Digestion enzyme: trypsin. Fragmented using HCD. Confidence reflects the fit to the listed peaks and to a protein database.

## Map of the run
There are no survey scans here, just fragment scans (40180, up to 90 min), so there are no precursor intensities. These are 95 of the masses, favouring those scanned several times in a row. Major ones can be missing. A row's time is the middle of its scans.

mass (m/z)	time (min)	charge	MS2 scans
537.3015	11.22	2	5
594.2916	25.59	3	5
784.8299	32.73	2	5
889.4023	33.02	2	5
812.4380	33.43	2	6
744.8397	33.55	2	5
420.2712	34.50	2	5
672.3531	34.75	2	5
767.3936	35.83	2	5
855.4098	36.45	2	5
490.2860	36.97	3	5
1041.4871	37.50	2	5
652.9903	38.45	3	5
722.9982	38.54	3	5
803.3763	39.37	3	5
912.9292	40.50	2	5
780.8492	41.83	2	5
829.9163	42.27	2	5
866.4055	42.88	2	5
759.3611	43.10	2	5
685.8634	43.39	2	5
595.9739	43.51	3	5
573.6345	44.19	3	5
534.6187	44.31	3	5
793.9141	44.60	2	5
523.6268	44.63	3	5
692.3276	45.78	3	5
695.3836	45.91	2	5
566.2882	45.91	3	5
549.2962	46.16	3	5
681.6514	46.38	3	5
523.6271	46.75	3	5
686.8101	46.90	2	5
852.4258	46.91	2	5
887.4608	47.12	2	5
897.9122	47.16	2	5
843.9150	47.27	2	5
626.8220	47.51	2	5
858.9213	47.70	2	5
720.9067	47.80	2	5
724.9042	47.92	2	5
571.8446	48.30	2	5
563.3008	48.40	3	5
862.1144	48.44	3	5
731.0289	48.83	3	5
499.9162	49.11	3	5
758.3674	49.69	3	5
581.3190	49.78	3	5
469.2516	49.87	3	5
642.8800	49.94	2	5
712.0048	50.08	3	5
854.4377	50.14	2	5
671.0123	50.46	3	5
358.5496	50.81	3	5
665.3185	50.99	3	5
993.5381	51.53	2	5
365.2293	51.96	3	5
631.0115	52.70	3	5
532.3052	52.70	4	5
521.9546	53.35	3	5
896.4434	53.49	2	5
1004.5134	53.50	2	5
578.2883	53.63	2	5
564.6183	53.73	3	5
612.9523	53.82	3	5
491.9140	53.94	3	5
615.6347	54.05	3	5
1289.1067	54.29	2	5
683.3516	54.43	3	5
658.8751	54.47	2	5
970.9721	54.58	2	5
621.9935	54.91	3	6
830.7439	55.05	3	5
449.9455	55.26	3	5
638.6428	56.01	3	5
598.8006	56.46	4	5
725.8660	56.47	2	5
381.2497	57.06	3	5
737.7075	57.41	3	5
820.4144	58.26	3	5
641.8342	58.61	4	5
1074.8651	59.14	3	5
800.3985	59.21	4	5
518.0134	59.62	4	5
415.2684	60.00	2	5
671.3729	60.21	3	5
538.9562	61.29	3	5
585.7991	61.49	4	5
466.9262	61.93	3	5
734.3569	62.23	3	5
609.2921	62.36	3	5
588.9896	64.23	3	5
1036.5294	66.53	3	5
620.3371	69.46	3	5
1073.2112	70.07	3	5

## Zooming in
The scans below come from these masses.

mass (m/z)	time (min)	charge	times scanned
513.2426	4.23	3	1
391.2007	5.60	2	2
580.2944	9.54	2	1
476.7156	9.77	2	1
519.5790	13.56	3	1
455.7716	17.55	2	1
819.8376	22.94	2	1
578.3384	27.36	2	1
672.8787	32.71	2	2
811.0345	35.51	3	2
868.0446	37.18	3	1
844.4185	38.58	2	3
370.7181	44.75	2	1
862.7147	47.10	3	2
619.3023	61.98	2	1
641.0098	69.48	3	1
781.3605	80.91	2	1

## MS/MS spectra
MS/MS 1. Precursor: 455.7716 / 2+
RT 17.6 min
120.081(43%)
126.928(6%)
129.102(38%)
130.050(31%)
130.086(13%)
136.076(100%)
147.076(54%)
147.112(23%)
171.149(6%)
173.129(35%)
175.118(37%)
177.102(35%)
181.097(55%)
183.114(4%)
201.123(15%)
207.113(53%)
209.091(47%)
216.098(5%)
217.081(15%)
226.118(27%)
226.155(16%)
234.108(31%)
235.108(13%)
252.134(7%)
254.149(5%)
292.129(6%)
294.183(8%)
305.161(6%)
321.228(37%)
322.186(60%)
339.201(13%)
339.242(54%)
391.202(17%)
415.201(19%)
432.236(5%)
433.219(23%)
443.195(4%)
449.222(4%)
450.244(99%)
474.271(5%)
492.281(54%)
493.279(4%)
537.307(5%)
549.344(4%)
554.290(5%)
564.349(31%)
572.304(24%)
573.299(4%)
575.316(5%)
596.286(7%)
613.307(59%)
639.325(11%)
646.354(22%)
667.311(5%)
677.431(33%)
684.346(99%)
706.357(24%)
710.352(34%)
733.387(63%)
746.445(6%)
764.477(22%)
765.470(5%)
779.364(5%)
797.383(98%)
Peak labels: 147.08 -> y1 +Q, 234.11 -> y2 +S, 572.30 -> y5 +PQL, 226.16 -> b2 +KP, 339.24 -> b3 +I, 564.35 -> b5 +PQ, 677.43 -> b6 +L, 130.05 -> y1-NH3, 216.10 -> y2-H2O, 217.08 -> y2-NH3, 554.29 -> y5-H2O, 321.23 -> b3-H2O, 746.45 -> b7-H2O, 339.20 -> internal IPQ
Matches:
1) KPIPQLSQ [0.98]

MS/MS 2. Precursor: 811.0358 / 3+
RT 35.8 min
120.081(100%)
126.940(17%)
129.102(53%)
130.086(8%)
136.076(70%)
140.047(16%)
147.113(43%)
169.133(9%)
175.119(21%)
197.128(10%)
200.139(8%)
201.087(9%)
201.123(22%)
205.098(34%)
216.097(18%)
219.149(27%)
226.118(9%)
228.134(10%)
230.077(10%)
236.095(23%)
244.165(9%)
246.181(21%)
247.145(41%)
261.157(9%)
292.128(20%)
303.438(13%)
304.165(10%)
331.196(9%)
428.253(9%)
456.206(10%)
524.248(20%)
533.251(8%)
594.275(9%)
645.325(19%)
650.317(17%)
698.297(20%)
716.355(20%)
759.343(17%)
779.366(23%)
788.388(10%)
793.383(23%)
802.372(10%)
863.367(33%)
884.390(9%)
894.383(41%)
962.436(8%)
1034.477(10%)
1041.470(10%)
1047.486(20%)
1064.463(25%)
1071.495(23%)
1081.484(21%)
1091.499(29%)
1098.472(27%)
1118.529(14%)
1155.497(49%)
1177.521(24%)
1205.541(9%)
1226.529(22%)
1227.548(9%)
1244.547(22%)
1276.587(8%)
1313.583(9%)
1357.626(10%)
Peak labels: 147.11 -> y1 +K, 246.18 -> y2 +V, 650.32 -> y5 +M(ox)QE, 779.37 -> y6 +E, 894.38 -> y7 +D, 1041.47 -> y8 +F, 1098.47 -> y9 +G, 1155.50 -> y10 +G, 1226.53 -> y11 +A, 1313.58 -> y12 +S, 1064.46 -> y19(2+), 205.10 -> b2 +FG, 304.17 -> b3 +V, 1047.49 -> b9, 524.25 -> b9(2+), 1118.53 -> b10 +A, 1205.54 -> b11 +S, 1276.59 -> b12 +A, 129.10 -> y1-H2O, 130.09 -> y1-NH3, 1034.48 -> y9-CH4SO, 1091.50 -> y10-CH4SO, 594.28 -> b11-H2O(2+), 200.14 -> internal VQ-CO, 216.10 -> internal SAG, 228.13 -> internal VQ, 120.08 -> imm(F)
Matches:
1) FGVQTDRQDASAGGFDEM(ox)QEVK [0.99]

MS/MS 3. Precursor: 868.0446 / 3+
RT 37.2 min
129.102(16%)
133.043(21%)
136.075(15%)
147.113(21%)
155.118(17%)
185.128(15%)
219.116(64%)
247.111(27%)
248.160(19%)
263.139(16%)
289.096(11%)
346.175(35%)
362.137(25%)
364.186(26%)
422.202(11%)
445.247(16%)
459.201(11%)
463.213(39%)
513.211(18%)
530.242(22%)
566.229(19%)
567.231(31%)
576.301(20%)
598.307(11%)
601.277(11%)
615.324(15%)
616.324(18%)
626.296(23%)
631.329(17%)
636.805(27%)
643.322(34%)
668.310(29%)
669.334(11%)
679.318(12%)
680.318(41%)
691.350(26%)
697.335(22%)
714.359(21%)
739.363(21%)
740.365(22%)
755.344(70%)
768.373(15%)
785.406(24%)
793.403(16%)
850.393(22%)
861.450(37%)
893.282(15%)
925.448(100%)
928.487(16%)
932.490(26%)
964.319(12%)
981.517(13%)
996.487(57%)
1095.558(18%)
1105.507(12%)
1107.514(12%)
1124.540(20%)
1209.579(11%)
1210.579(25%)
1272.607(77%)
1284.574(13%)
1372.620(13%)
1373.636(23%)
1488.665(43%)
Peak labels: 147.11 -> y1 +K, 248.16 -> y2 +T, 668.31 -> y5 +C(cam)M(ox)L, 755.34 -> y6 +S, 925.45 -> y8 +GL, 996.49 -> y9 +A, 1124.54 -> y10 +Q, 1284.57 -> y11 +C(cam), 185.13 -> b2 +LA, 530.24 -> b5 +AC(cam)N, 643.32 -> b6 +I, 714.36 -> b7 +A, 785.41 -> b8 +A, 129.10 -> y1-H2O, 861.45 -> y8-CH4SO, 932.49 -> y9-CH4SO, 1107.51 -> y10-NH3, 513.21 -> b5-NH3, 626.30 -> b6-NH3, 697.34 -> b7-NH3, 768.37 -> b8-NH3, 615.32 -> a6, 459.20 -> internal AC(cam)NI, 133.04 -> imm(C(cam))
Matches:
1) LAAC(cam)NIAAGGGDC(cam)SC(cam)QAGLSC(cam)M(ox)LTK [0.99]

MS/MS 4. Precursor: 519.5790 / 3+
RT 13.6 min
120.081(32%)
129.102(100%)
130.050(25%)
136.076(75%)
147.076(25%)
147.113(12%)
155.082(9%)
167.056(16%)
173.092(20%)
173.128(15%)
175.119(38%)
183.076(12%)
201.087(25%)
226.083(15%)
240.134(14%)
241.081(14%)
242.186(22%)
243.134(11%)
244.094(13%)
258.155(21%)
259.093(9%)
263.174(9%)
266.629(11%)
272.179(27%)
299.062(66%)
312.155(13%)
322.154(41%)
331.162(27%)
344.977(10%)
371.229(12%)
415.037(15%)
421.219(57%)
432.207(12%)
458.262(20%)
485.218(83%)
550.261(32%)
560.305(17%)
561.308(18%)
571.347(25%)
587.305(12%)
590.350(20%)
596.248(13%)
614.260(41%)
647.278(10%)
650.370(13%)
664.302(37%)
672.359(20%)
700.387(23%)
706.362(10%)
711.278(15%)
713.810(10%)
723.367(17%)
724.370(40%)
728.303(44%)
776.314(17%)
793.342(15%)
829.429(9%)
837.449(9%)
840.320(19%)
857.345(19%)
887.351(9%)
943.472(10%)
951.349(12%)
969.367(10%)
Peak labels: 175.12 -> y1 +R, 322.15 -> y2 +M(ox), 485.22 -> y3 +Y, 614.26 -> y4 +E, 728.30 -> y5 +N, 857.35 -> y6 +E, 242.19 -> b2 +LK, 371.23 -> b3 +E, 458.26 -> b4 +S, 571.35 -> b5 +L, 700.39 -> b6 +E, 829.43 -> b7 +E, 943.47 -> b8 +N, 258.16 -> y2-CH4SO, 421.22 -> y3-CH4SO, 550.26 -> y4-CH4SO, 596.25 -> y4-H2O, 664.30 -> y5-CH4SO, 711.28 -> y5-NH3, 793.34 -> y6-CH4SO, 840.32 -> y6-NH3, 969.37 -> y7-NH3, 713.81 -> y11-NH3(2+), 136.08 -> imm(Y)
Matches:
1) LKESLEENEYM(ox)R [0.98]

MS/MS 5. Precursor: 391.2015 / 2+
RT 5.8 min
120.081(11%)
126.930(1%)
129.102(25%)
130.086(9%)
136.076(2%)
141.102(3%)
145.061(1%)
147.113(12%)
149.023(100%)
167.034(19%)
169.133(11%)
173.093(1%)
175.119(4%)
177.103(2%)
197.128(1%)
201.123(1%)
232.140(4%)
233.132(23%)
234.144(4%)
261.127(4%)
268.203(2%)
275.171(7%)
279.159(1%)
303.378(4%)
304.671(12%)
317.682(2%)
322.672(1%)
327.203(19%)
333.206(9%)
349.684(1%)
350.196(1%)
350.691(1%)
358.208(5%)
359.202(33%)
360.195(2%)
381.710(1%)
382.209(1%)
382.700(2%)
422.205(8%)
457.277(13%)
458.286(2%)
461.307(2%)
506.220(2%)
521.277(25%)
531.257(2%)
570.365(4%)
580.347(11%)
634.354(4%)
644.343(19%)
Peak labels: 147.11 -> y1 +K, 234.14 -> y2 +S, 422.21 -> y4 +MG, 521.28 -> y5 +V, 634.35 -> y6 +I, 317.68 -> y6(2+), 261.13 -> b2 +M(ox)I, 360.20 -> b3 +V, 129.10 -> y1-H2O, 130.09 -> y1-NH3, 197.13 -> b2-CH4SO, 233.13 -> a2, 359.20 -> precursor-CH4SO(2+)
Matches:
1) M(ox)IVMGSK [0.98]

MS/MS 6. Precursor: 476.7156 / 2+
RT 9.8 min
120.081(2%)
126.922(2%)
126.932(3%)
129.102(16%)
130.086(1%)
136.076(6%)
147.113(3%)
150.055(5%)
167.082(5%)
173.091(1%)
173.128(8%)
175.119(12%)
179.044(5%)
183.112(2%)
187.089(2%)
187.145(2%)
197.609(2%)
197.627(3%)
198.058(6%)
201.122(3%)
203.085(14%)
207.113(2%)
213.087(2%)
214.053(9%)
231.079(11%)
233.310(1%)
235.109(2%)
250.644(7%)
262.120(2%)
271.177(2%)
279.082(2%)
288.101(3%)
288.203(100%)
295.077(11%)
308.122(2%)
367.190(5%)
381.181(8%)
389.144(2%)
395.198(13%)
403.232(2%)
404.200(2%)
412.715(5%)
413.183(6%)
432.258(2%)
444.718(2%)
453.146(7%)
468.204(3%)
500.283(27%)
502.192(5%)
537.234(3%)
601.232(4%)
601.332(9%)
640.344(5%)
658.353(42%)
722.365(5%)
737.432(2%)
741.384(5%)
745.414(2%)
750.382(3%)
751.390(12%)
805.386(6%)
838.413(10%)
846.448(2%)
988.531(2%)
Peak labels: 175.12 -> y1 +R, 288.20 -> y2 +I, 403.23 -> y3 +D, 500.28 -> y4 +P, 250.64 -> y4(2+), 601.33 -> y5 +T, 658.35 -> y6 +G, 805.39 -> y7 +M(ox), 295.08 -> b2 +M(ox)M(ox), 453.15 -> b4 +GT, 271.18 -> y2-NH3, 640.34 -> y6-H2O, 741.38 -> y7-CH4SO, 231.08 -> b2-CH4SO, 288.10 -> b3-CH4SO, 601.23 -> b6-CH4SO, 444.72 -> precursor-CH4SO(2+), 468.20 -> precursor-NH3(2+), 213.09 -> internal PD
Matches:
1) M(ox)M(ox)GTPDIR [0.99]

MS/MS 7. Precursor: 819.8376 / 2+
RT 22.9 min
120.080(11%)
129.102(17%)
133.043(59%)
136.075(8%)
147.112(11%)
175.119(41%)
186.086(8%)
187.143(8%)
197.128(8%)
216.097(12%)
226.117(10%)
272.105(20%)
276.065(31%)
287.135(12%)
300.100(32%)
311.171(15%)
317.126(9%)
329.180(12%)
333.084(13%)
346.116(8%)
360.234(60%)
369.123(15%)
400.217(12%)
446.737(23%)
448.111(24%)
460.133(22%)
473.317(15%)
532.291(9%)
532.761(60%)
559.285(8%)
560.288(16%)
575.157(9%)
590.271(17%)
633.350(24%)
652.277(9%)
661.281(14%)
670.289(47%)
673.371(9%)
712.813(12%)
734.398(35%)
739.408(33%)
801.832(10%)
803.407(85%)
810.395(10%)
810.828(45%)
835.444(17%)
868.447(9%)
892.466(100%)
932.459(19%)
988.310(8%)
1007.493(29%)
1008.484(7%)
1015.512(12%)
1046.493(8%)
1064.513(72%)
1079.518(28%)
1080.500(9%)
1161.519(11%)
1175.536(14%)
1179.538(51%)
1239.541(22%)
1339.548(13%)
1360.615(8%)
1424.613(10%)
Peak labels: 175.12 -> y1 +R, 360.23 -> y3 +GK, 473.32 -> y4 +I, 633.35 -> y5 +C(cam), 734.40 -> y6 +T, 835.44 -> y7 +T, 892.47 -> y8 +G, 446.74 -> y8(2+), 1007.49 -> y9 +D, 1064.51 -> y10 +G, 532.76 -> y10(2+), 1179.54 -> y11 +D, 590.27 -> y11(2+), 670.29 -> y12(2+) +C(cam), 300.10 -> b3 +C(pyrocam)GV, 460.13 -> b4 +C(cam), 575.16 -> b5 +D, 1046.49 -> y10-H2O, 1161.52 -> y11-H2O, 661.28 -> y12-H2O(2+), 988.31 -> b10-H2O, 272.11 -> a3, 810.83 -> precursor-H2O(2+), 276.07 -> internal C(cam)D, 317.13 -> internal GVC(cam), 333.08 -> internal C(cam)DG, 448.11 -> internal C(cam)DGD, 133.04 -> imm(C(cam))
Matches:
1) C(pyrocam)GVC(cam)DGDGTTC(cam)IGKR [0.70]

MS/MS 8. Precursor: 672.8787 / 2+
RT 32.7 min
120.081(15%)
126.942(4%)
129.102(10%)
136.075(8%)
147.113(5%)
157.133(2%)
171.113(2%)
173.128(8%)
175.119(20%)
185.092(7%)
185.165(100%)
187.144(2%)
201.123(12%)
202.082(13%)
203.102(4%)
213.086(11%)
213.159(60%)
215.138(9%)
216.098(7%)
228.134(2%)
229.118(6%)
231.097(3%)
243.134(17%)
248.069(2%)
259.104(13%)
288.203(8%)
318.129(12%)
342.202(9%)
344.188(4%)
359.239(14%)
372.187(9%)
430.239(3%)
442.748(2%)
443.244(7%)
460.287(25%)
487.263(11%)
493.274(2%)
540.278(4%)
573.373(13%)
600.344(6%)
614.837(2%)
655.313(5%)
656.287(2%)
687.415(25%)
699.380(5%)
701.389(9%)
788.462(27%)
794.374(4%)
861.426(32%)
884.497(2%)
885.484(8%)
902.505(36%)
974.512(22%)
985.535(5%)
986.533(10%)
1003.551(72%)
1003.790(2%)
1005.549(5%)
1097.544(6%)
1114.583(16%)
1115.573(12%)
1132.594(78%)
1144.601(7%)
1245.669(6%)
Peak labels: 175.12 -> y1 +R, 288.20 -> y2 +L, 359.24 -> y3 +A, 460.29 -> y4 +T, 573.37 -> y5 +L, 687.42 -> y6 +N, 788.46 -> y7 +T, 902.51 -> y8 +N, 1003.55 -> y9 +T, 1132.59 -> y10 +E, 1245.67 -> y11 +L, 213.16 -> b2 +VL, 342.20 -> b3 +E, 884.50 -> y8-H2O, 442.75 -> y8-H2O(2+), 985.54 -> y9-H2O, 493.27 -> y9-H2O(2+), 1114.58 -> y10-H2O, 1115.57 -> y10-NH3, 185.17 -> a2, 187.14 -> internal LT-CO, 203.10 -> internal ET-CO, 213.09 -> internal ET-H2O, 215.14 -> internal LT, 216.10 -> internal TN, 228.13 -> internal NL, 231.10 -> internal ET, 243.13 -> internal LE
Matches:
1) VLETNTNLTALR [0.99]
Apparently also in the isolation window: NSGLIC(cam)TLGPASR, 2+, precursor 673.35. Ions: 202.08 -> b2, 259.10 -> b3, 372.19 -> b4, 430.24 -> y4, 487.26 -> y5, 600.34 -> y6, 701.39 -> y7, 861.43 -> y8, 974.51 -> y9

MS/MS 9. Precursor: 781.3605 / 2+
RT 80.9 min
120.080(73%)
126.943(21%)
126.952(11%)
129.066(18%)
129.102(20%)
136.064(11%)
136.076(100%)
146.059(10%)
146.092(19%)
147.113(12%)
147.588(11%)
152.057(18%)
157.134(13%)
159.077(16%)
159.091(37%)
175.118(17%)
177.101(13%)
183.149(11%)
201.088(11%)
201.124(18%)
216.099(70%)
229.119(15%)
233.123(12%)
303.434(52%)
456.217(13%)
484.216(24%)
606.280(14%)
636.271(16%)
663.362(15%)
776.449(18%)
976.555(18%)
Peak labels: no assignments
Matches: no confident match

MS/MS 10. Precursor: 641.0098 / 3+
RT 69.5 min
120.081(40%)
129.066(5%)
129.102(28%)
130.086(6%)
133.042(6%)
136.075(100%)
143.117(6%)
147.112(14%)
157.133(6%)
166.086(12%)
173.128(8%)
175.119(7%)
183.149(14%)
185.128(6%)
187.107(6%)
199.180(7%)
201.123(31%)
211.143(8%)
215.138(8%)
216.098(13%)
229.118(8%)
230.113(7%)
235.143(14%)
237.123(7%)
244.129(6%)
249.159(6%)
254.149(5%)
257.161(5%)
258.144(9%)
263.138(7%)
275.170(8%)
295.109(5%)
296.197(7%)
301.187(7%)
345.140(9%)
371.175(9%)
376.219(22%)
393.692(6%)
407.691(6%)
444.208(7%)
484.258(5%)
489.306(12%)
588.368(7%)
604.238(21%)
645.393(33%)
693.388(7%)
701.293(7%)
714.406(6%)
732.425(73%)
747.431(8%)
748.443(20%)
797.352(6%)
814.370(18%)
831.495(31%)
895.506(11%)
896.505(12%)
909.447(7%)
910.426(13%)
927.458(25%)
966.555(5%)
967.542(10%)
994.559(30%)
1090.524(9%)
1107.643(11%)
Peak labels: 147.11 -> y1 +K, 275.17 -> y2 +Q, 376.22 -> y3 +T, 489.31 -> y4 +L, 588.37 -> y5 +V, 645.39 -> y6 +G, 732.43 -> y7 +S, 831.50 -> y8 +V, 994.56 -> y9 +Y, 1107.64 -> y10 +L, 216.10 -> b2 +TN, 345.14 -> b3 +E, 444.21 -> b4 +V, 604.24 -> b5 +C(cam), 701.29 -> b6 +P, 814.37 -> b7 +L, 927.46 -> b8 +L, 1090.52 -> b9 +Y, 129.10 -> y1-H2O, 130.09 -> y1-NH3, 257.16 -> y2-H2O, 258.14 -> y2-NH3, 714.41 -> y7-H2O, 797.35 -> b7-NH3, 909.45 -> b8-H2O, 910.43 -> b8-NH3, 183.15 -> internal PL-CO, 187.11 -> internal VS, 201.12 -> internal EV-CO, 211.14 -> internal PL, 215.14 -> internal LT, 229.12 -> internal EV, 230.11 -> internal TQ, 235.14 -> internal YV-CO, 244.13 -> internal VSG, 263.14 -> internal YV, 371.18 -> internal C(cam)PL, 484.26 -> internal C(cam)PLL, 133.04 -> imm(C(cam)), 136.08 -> imm(Y)
Matches:
1) TNEVC(cam)PLLYVSGVLTQK [0.99]

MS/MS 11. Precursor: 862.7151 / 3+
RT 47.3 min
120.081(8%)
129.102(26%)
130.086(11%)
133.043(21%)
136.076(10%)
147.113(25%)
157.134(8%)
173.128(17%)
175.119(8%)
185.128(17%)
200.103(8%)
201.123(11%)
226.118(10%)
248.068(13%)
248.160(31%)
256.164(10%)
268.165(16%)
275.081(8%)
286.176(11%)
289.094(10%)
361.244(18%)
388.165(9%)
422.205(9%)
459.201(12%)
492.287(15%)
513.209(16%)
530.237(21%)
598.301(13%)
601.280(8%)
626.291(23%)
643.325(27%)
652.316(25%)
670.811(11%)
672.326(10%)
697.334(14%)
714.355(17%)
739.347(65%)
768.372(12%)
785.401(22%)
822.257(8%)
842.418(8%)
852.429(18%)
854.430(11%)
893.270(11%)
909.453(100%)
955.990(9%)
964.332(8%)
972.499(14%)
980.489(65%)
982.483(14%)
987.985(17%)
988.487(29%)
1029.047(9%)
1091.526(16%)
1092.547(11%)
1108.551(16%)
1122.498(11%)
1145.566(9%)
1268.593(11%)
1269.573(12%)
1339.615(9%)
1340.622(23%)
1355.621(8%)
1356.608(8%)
Relative to scan 3, the neutral mass is about 15.99 Da lighter. Recurring here: scan 3's b2, b5, b6, b7, b8, y1 and y2. Shifted by that mass: scan 3's y5 to 652.32, y6 to 739.35, y8 to 909.45, y9 to 980.49, y10 to 1108.55.
Peak labels: 147.11 -> y1 +K, 248.16 -> y2 +T, 361.24 -> y3 +L, 492.29 -> y4 +M, 652.32 -> y5 +C(cam), 739.35 -> y6 +S, 852.43 -> y7 +L, 909.45 -> y8 +G, 980.49 -> y9 +A, 1108.55 -> y10 +Q, 1268.59 -> y11 +C(cam), 1355.62 -> y12 +S, 185.13 -> b2 +LA, 256.16 -> b3 +A, 530.24 -> b5 +C(cam)N, 643.33 -> b6 +I, 714.36 -> b7 +A, 785.40 -> b8 +A, 842.42 -> b9 +G, 129.10 -> y1-H2O, 130.09 -> y1-NH3, 1091.53 -> y10-NH3, 513.21 -> b5-NH3, 626.29 -> b6-NH3, 697.33 -> b7-NH3, 768.37 -> b8-NH3, 157.13 -> a2, 173.13 -> internal LS-CO, 200.10 -> internal QA, 201.12 -> internal LS, 248.07 -> internal C(cam)S, 275.08 -> internal C(cam)N, 289.09 -> internal C(cam)Q, 388.17 -> internal C(cam)NI, 459.20 -> internal AC(cam)NI, 133.04 -> imm(C(cam))
Matches:
1) LAAC(cam)NIAAGGGDC(cam)SC(cam)QAGLSC(cam)MLTK [0.99]

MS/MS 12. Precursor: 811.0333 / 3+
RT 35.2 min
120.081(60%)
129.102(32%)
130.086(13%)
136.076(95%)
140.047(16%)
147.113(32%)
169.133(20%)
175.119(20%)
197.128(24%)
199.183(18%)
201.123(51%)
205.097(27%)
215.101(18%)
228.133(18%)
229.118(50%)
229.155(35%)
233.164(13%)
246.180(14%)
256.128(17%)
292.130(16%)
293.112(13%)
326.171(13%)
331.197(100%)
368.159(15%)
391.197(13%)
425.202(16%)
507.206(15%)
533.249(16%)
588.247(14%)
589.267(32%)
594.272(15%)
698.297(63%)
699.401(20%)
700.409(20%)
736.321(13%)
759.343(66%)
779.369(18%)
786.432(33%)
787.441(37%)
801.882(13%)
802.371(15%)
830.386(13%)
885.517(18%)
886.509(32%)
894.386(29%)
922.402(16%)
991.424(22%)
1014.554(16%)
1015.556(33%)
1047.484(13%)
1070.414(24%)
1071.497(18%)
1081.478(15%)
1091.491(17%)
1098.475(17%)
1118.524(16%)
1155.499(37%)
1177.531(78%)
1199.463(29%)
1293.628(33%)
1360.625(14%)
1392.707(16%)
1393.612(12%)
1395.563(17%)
The same precursor as scan 2. Shared peaks include that scan's b2, b9, b10, y1, y2, y7, y9 and y10.
Peak labels: 147.11 -> y1 +K, 246.18 -> y2 +V, 894.39 -> y7, 1098.48 -> y9 +GF, 1155.50 -> y10 +G, 205.10 -> b2 +FG, 1047.48 -> b9, 1118.52 -> b10 +A, 129.10 -> y1-H2O, 130.09 -> y1-NH3, 229.16 -> y2-NH3, 830.39 -> y7-CH4SO, 991.42 -> y18-H2O(2+), 594.27 -> b11-H2O(2+), 120.08 -> imm(F)
Matches:
1) FGVQTDRQDASAGGFDEM(ox)QEVK [0.90]

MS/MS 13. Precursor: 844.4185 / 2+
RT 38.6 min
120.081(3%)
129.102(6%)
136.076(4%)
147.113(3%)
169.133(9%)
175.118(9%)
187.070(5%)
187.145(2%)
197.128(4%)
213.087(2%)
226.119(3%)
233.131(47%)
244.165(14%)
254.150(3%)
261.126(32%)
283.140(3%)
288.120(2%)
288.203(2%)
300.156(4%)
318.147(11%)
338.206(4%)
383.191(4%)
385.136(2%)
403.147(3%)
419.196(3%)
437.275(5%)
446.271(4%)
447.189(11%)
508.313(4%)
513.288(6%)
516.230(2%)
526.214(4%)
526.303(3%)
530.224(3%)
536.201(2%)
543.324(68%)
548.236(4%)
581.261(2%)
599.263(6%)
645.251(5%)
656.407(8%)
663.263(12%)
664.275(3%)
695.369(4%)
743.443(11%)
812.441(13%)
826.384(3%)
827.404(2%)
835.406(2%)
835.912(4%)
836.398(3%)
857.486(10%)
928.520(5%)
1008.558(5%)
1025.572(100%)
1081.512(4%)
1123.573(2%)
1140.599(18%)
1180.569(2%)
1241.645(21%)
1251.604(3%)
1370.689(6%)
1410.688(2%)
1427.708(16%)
Peak labels: 175.12 -> y1 +R, 288.20 -> y2 +I, 446.27 -> y4 +GT, 543.32 -> y5 +P, 656.41 -> y6 +L, 743.44 -> y7 +S, 857.49 -> y8 +N, 928.52 -> y9 +A, 1025.57 -> y10 +P, 513.29 -> y10(2+), 1140.60 -> y11 +D, 1241.65 -> y12 +T, 1370.69 -> y13 +E, 1427.71 -> y14 +G, 261.13 -> b2 +M(ox)L, 318.15 -> b3 +G, 447.19 -> b4 +E, 548.24 -> b5 +T, 663.26 -> b6 +D, 1123.57 -> y11-NH3, 1410.69 -> y14-NH3, 197.13 -> b2-CH4SO, 254.15 -> b3-CH4SO, 383.19 -> b4-CH4SO, 530.22 -> b5-H2O, 599.26 -> b6-CH4SO, 645.25 -> b6-H2O, 1081.51 -> b11-CH4SO, 233.13 -> a2, 419.20 -> a4, 835.41 -> precursor-H2O(2+), 835.91 -> precursor-NH3(2+), 187.07 -> internal GE, 213.09 -> internal DP, 283.14 -> internal PAN, 288.12 -> internal GET, 300.16 -> internal LGE, 403.15 -> internal GETD
Matches:
1) M(ox)LGETDPANSLPGTIR [0.99]

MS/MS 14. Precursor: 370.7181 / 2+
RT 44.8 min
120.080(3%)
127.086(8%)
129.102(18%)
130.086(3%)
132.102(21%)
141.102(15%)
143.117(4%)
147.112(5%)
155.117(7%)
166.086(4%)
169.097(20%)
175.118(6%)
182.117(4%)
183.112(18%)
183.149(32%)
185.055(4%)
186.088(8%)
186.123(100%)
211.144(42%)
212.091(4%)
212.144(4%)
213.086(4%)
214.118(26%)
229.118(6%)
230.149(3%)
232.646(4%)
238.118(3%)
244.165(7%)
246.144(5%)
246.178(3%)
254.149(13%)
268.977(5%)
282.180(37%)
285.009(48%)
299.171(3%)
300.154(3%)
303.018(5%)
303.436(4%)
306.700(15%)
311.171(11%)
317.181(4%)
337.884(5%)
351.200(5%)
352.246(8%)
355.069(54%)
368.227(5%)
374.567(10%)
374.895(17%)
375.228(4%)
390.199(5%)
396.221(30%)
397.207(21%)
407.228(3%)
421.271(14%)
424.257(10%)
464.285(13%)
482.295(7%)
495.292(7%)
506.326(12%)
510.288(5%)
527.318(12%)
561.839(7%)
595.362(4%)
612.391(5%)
Peak labels: 132.10 -> y1 +L, 246.14 -> y2 +N, 317.18 -> y3 +A, 527.32 -> y5 +PL, 214.12 -> b2 +NV, 311.17 -> b3 +P, 424.26 -> b4 +L, 495.29 -> b5 +A, 229.12 -> y2-NH3, 299.17 -> y3-H2O, 300.15 -> y3-NH3, 510.29 -> y5-NH3, 407.23 -> b4-NH3, 186.12 -> a2, 282.18 -> internal PLA, 396.22 -> internal PLAN
Matches:
1) NVPLANL [0.75]

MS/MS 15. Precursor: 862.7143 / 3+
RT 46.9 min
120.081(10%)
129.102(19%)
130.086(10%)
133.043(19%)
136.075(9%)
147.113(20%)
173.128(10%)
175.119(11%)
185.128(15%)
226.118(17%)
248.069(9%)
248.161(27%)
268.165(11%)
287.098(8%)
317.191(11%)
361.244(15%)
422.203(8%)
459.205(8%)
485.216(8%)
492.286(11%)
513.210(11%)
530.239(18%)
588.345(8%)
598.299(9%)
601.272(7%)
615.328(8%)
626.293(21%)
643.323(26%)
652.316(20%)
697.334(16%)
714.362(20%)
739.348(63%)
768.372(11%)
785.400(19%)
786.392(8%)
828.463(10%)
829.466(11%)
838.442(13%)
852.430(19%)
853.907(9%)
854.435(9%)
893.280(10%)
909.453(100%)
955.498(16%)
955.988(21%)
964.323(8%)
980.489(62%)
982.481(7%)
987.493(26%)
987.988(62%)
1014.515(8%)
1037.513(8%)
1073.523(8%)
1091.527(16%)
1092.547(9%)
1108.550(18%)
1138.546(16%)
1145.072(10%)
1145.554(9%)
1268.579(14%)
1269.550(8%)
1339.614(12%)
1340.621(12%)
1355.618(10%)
Same precursor as scan 11 and at about the same time. The peaks in common include scan 11's y5, y6, y7, y8, y9, y10, y11 and y12.
Peak labels: 147.11 -> y1 +K, 248.16 -> y2 +T, 361.24 -> y3 +L, 492.29 -> y4 +M, 652.32 -> y5 +C(cam), 739.35 -> y6 +S, 852.43 -> y7 +L, 909.45 -> y8 +G, 980.49 -> y9 +A, 1108.55 -> y10 +Q, 1268.58 -> y11 +C(cam), 1355.62 -> y12 +S, 185.13 -> b2 +LA, 530.24 -> b5 +AC(cam)N, 643.32 -> b6 +I, 714.36 -> b7 +A, 785.40 -> b8 +A, 129.10 -> y1-H2O, 130.09 -> y1-NH3, 1091.53 -> y10-NH3, 513.21 -> b5-NH3, 626.29 -> b6-NH3, 697.33 -> b7-NH3, 768.37 -> b8-NH3, 615.33 -> a6, 248.07 -> internal C(cam)S, 287.10 -> internal GGGD, 459.21 -> internal AC(cam)NI, 133.04 -> imm(C(cam))
Matches:
1) LAAC(cam)NIAAGGGDC(cam)SC(cam)QAGLSC(cam)MLTK [0.99]

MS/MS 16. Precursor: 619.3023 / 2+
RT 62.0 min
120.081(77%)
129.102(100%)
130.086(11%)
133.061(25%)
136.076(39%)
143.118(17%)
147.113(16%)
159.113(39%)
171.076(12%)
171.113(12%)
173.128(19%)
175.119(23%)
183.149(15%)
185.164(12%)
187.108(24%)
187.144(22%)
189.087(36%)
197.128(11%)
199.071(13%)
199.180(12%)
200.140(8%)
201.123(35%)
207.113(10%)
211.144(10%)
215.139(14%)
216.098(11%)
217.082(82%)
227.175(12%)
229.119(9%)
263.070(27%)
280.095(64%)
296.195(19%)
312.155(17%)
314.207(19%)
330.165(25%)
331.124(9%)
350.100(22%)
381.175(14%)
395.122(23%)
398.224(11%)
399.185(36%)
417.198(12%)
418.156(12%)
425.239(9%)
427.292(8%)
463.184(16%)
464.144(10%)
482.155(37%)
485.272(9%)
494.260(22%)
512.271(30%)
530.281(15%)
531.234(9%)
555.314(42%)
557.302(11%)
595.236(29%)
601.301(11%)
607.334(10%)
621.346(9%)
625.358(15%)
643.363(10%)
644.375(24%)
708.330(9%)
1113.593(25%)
Peak labels: 133.06 -> y1 +N, 280.10 -> y2 +M(ox), 395.12 -> y3 +D, 482.16 -> y4 +S, 595.24 -> y5 +L, 217.08 -> b2 +SE, 330.17 -> b3 +L, 417.20 -> b4 +S, 530.28 -> b5 +L, 643.36 -> b6 +L, 216.10 -> y2-CH4SO, 263.07 -> y2-NH3, 331.12 -> y3-CH4SO, 418.16 -> y4-CH4SO, 464.14 -> y4-H2O, 199.07 -> b2-H2O, 312.16 -> b3-H2O, 399.19 -> b4-H2O, 512.27 -> b5-H2O, 625.36 -> b6-H2O, 189.09 -> a2, 296.20 -> internal LSL-H2O, 314.21 -> internal LSL, 350.10 -> internal SDM(ox), 427.29 -> internal LSLL, 463.18 -> internal LSDM(ox)
Matches:
1) SELSLLLSDM(ox)N [0.99]

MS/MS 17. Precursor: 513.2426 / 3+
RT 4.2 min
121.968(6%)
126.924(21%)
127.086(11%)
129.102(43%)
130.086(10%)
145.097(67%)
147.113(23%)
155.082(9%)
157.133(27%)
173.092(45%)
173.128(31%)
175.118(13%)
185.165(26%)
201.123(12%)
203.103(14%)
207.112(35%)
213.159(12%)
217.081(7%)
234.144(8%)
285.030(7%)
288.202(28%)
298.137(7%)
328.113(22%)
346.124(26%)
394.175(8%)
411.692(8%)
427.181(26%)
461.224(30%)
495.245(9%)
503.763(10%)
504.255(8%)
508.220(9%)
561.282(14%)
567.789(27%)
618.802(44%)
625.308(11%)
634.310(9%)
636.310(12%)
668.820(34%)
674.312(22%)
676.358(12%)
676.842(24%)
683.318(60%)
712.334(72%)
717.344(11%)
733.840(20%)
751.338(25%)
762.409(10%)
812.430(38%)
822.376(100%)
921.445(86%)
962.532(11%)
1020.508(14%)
Peak labels: 147.11 -> y1 +K, 234.14 -> y2 +S, 394.18 -> y3 +C(cam), 508.22 -> y4 +N, 636.31 -> y5 +K, 751.34 -> y6 +D, 822.38 -> y7 +A, 411.69 -> y7(2+), 921.45 -> y8 +V, 461.22 -> y8(2+), 1020.51 -> y9 +V, 561.28 -> y10(2+) +T, 618.80 -> y11(2+) +D, 683.32 -> y12(2+) +E, 733.84 -> y13(2+) +T, 173.09 -> b2 +AT, 129.10 -> y1-H2O, 130.09 -> y1-NH3, 674.31 -> y12-H2O(2+), 155.08 -> b2-H2O, 145.10 -> a2, 173.13 -> internal TV-CO, 201.12 -> internal TV, 217.08 -> internal DT, 328.11 -> internal TED-H2O, 346.12 -> internal TED
Matches:
1) ATEDTVVADKNC(cam)SK [0.99]

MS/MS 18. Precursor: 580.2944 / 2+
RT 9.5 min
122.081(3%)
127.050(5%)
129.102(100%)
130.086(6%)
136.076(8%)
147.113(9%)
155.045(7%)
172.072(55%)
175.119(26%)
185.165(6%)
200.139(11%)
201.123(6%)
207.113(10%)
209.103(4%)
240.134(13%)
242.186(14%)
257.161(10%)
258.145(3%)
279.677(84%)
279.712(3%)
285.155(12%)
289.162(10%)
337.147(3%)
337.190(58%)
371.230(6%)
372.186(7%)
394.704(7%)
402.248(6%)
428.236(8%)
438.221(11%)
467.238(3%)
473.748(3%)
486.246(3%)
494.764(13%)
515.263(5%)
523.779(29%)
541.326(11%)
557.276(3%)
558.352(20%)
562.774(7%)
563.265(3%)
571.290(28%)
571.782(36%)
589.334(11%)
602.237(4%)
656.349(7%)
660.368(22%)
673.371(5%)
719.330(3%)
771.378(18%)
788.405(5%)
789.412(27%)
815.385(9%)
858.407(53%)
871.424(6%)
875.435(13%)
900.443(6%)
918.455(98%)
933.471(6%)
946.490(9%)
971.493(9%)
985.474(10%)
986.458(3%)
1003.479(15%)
Peak labels: 175.12 -> y1 +R, 289.16 -> y2 +N, 558.35 -> y4 +IR, 673.37 -> y5 +D, 337.19 -> y5(2+), 788.41 -> y6 +D, 394.70 -> y6(2+), 875.44 -> y7 +S, 438.22 -> y7(2+), 494.76 -> y8(2+) +I, 172.07 -> b2 +GN, 285.16 -> b3 +I, 372.19 -> b4 +S, 602.24 -> b6 +DD, 871.42 -> b8 +IR, 985.47 -> b9 +N, 428.24 -> y3-NH3, 541.33 -> y4-NH3, 656.35 -> y5-NH3, 771.38 -> y6-NH3, 858.41 -> y7-NH3, 971.49 -> y8-NH3, 486.25 -> y8-NH3(2+), 155.05 -> b2-NH3, 257.16 -> a3, 571.29 -> precursor-H2O(2+), 571.78 -> precursor-NH3(2+), 201.12 -> internal IS
Matches:
1) GNISDDIRNR [0.99]

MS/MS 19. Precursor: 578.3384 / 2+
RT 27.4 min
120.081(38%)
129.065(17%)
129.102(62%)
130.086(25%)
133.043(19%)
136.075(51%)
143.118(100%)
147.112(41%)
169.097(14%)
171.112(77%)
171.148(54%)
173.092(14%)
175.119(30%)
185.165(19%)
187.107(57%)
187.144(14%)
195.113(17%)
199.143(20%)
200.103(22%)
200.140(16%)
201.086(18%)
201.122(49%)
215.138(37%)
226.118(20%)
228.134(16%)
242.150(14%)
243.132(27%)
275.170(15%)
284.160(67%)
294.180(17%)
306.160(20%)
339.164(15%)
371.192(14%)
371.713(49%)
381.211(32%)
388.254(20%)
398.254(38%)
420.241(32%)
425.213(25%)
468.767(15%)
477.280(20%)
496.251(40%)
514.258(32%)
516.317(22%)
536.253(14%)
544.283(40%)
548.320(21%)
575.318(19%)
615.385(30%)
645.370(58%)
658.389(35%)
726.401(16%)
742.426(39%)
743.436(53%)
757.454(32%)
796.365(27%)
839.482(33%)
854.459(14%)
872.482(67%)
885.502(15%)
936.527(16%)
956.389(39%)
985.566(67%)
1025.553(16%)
Peak labels: 147.11 -> y1 +K, 275.17 -> y2 +Q, 388.25 -> y3 +L, 516.32 -> y4 +Q, 615.39 -> y5 +V, 743.44 -> y6 +Q, 872.48 -> y7 +E, 985.57 -> y8 +L, 171.11 -> b2 +AV, 129.10 -> y1-H2O, 130.09 -> y1-NH3, 143.12 -> a2, 371.19 -> internal LEQ
Matches:
1) AVLEQVQLQK [0.99]

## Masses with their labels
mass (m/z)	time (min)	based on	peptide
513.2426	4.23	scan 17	ATEDTVVADKNC(cam)SK
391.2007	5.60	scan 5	M(ox)IVMGSK
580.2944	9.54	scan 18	GNISDDIRNR
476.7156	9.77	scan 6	M(ox)M(ox)GTPDIR
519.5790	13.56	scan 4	LKESLEENEYM(ox)R
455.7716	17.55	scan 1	KPIPQLSQ
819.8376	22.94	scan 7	C(pyrocam)GVC(cam)DGDGTTC(cam)IGKR (uncertain)
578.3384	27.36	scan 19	AVLEQVQLQK
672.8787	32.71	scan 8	VLETNTNLTALR
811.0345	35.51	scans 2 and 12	FGVQTDRQDASAGGFDEM(ox)QEVK
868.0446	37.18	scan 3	LAAC(cam)NIAAGGGDC(cam)SC(cam)QAGLSC(cam)M(ox)LTK
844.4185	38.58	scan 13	M(ox)LGETDPANSLPGTIR
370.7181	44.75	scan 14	NVPLANL (uncertain)
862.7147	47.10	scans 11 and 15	LAAC(cam)NIAAGGGDC(cam)SC(cam)QAGLSC(cam)MLTK
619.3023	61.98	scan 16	SELSLLLSDM(ox)N
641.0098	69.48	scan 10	TNEVC(cam)PLLYVSGVLTQK
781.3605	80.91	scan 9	unassigned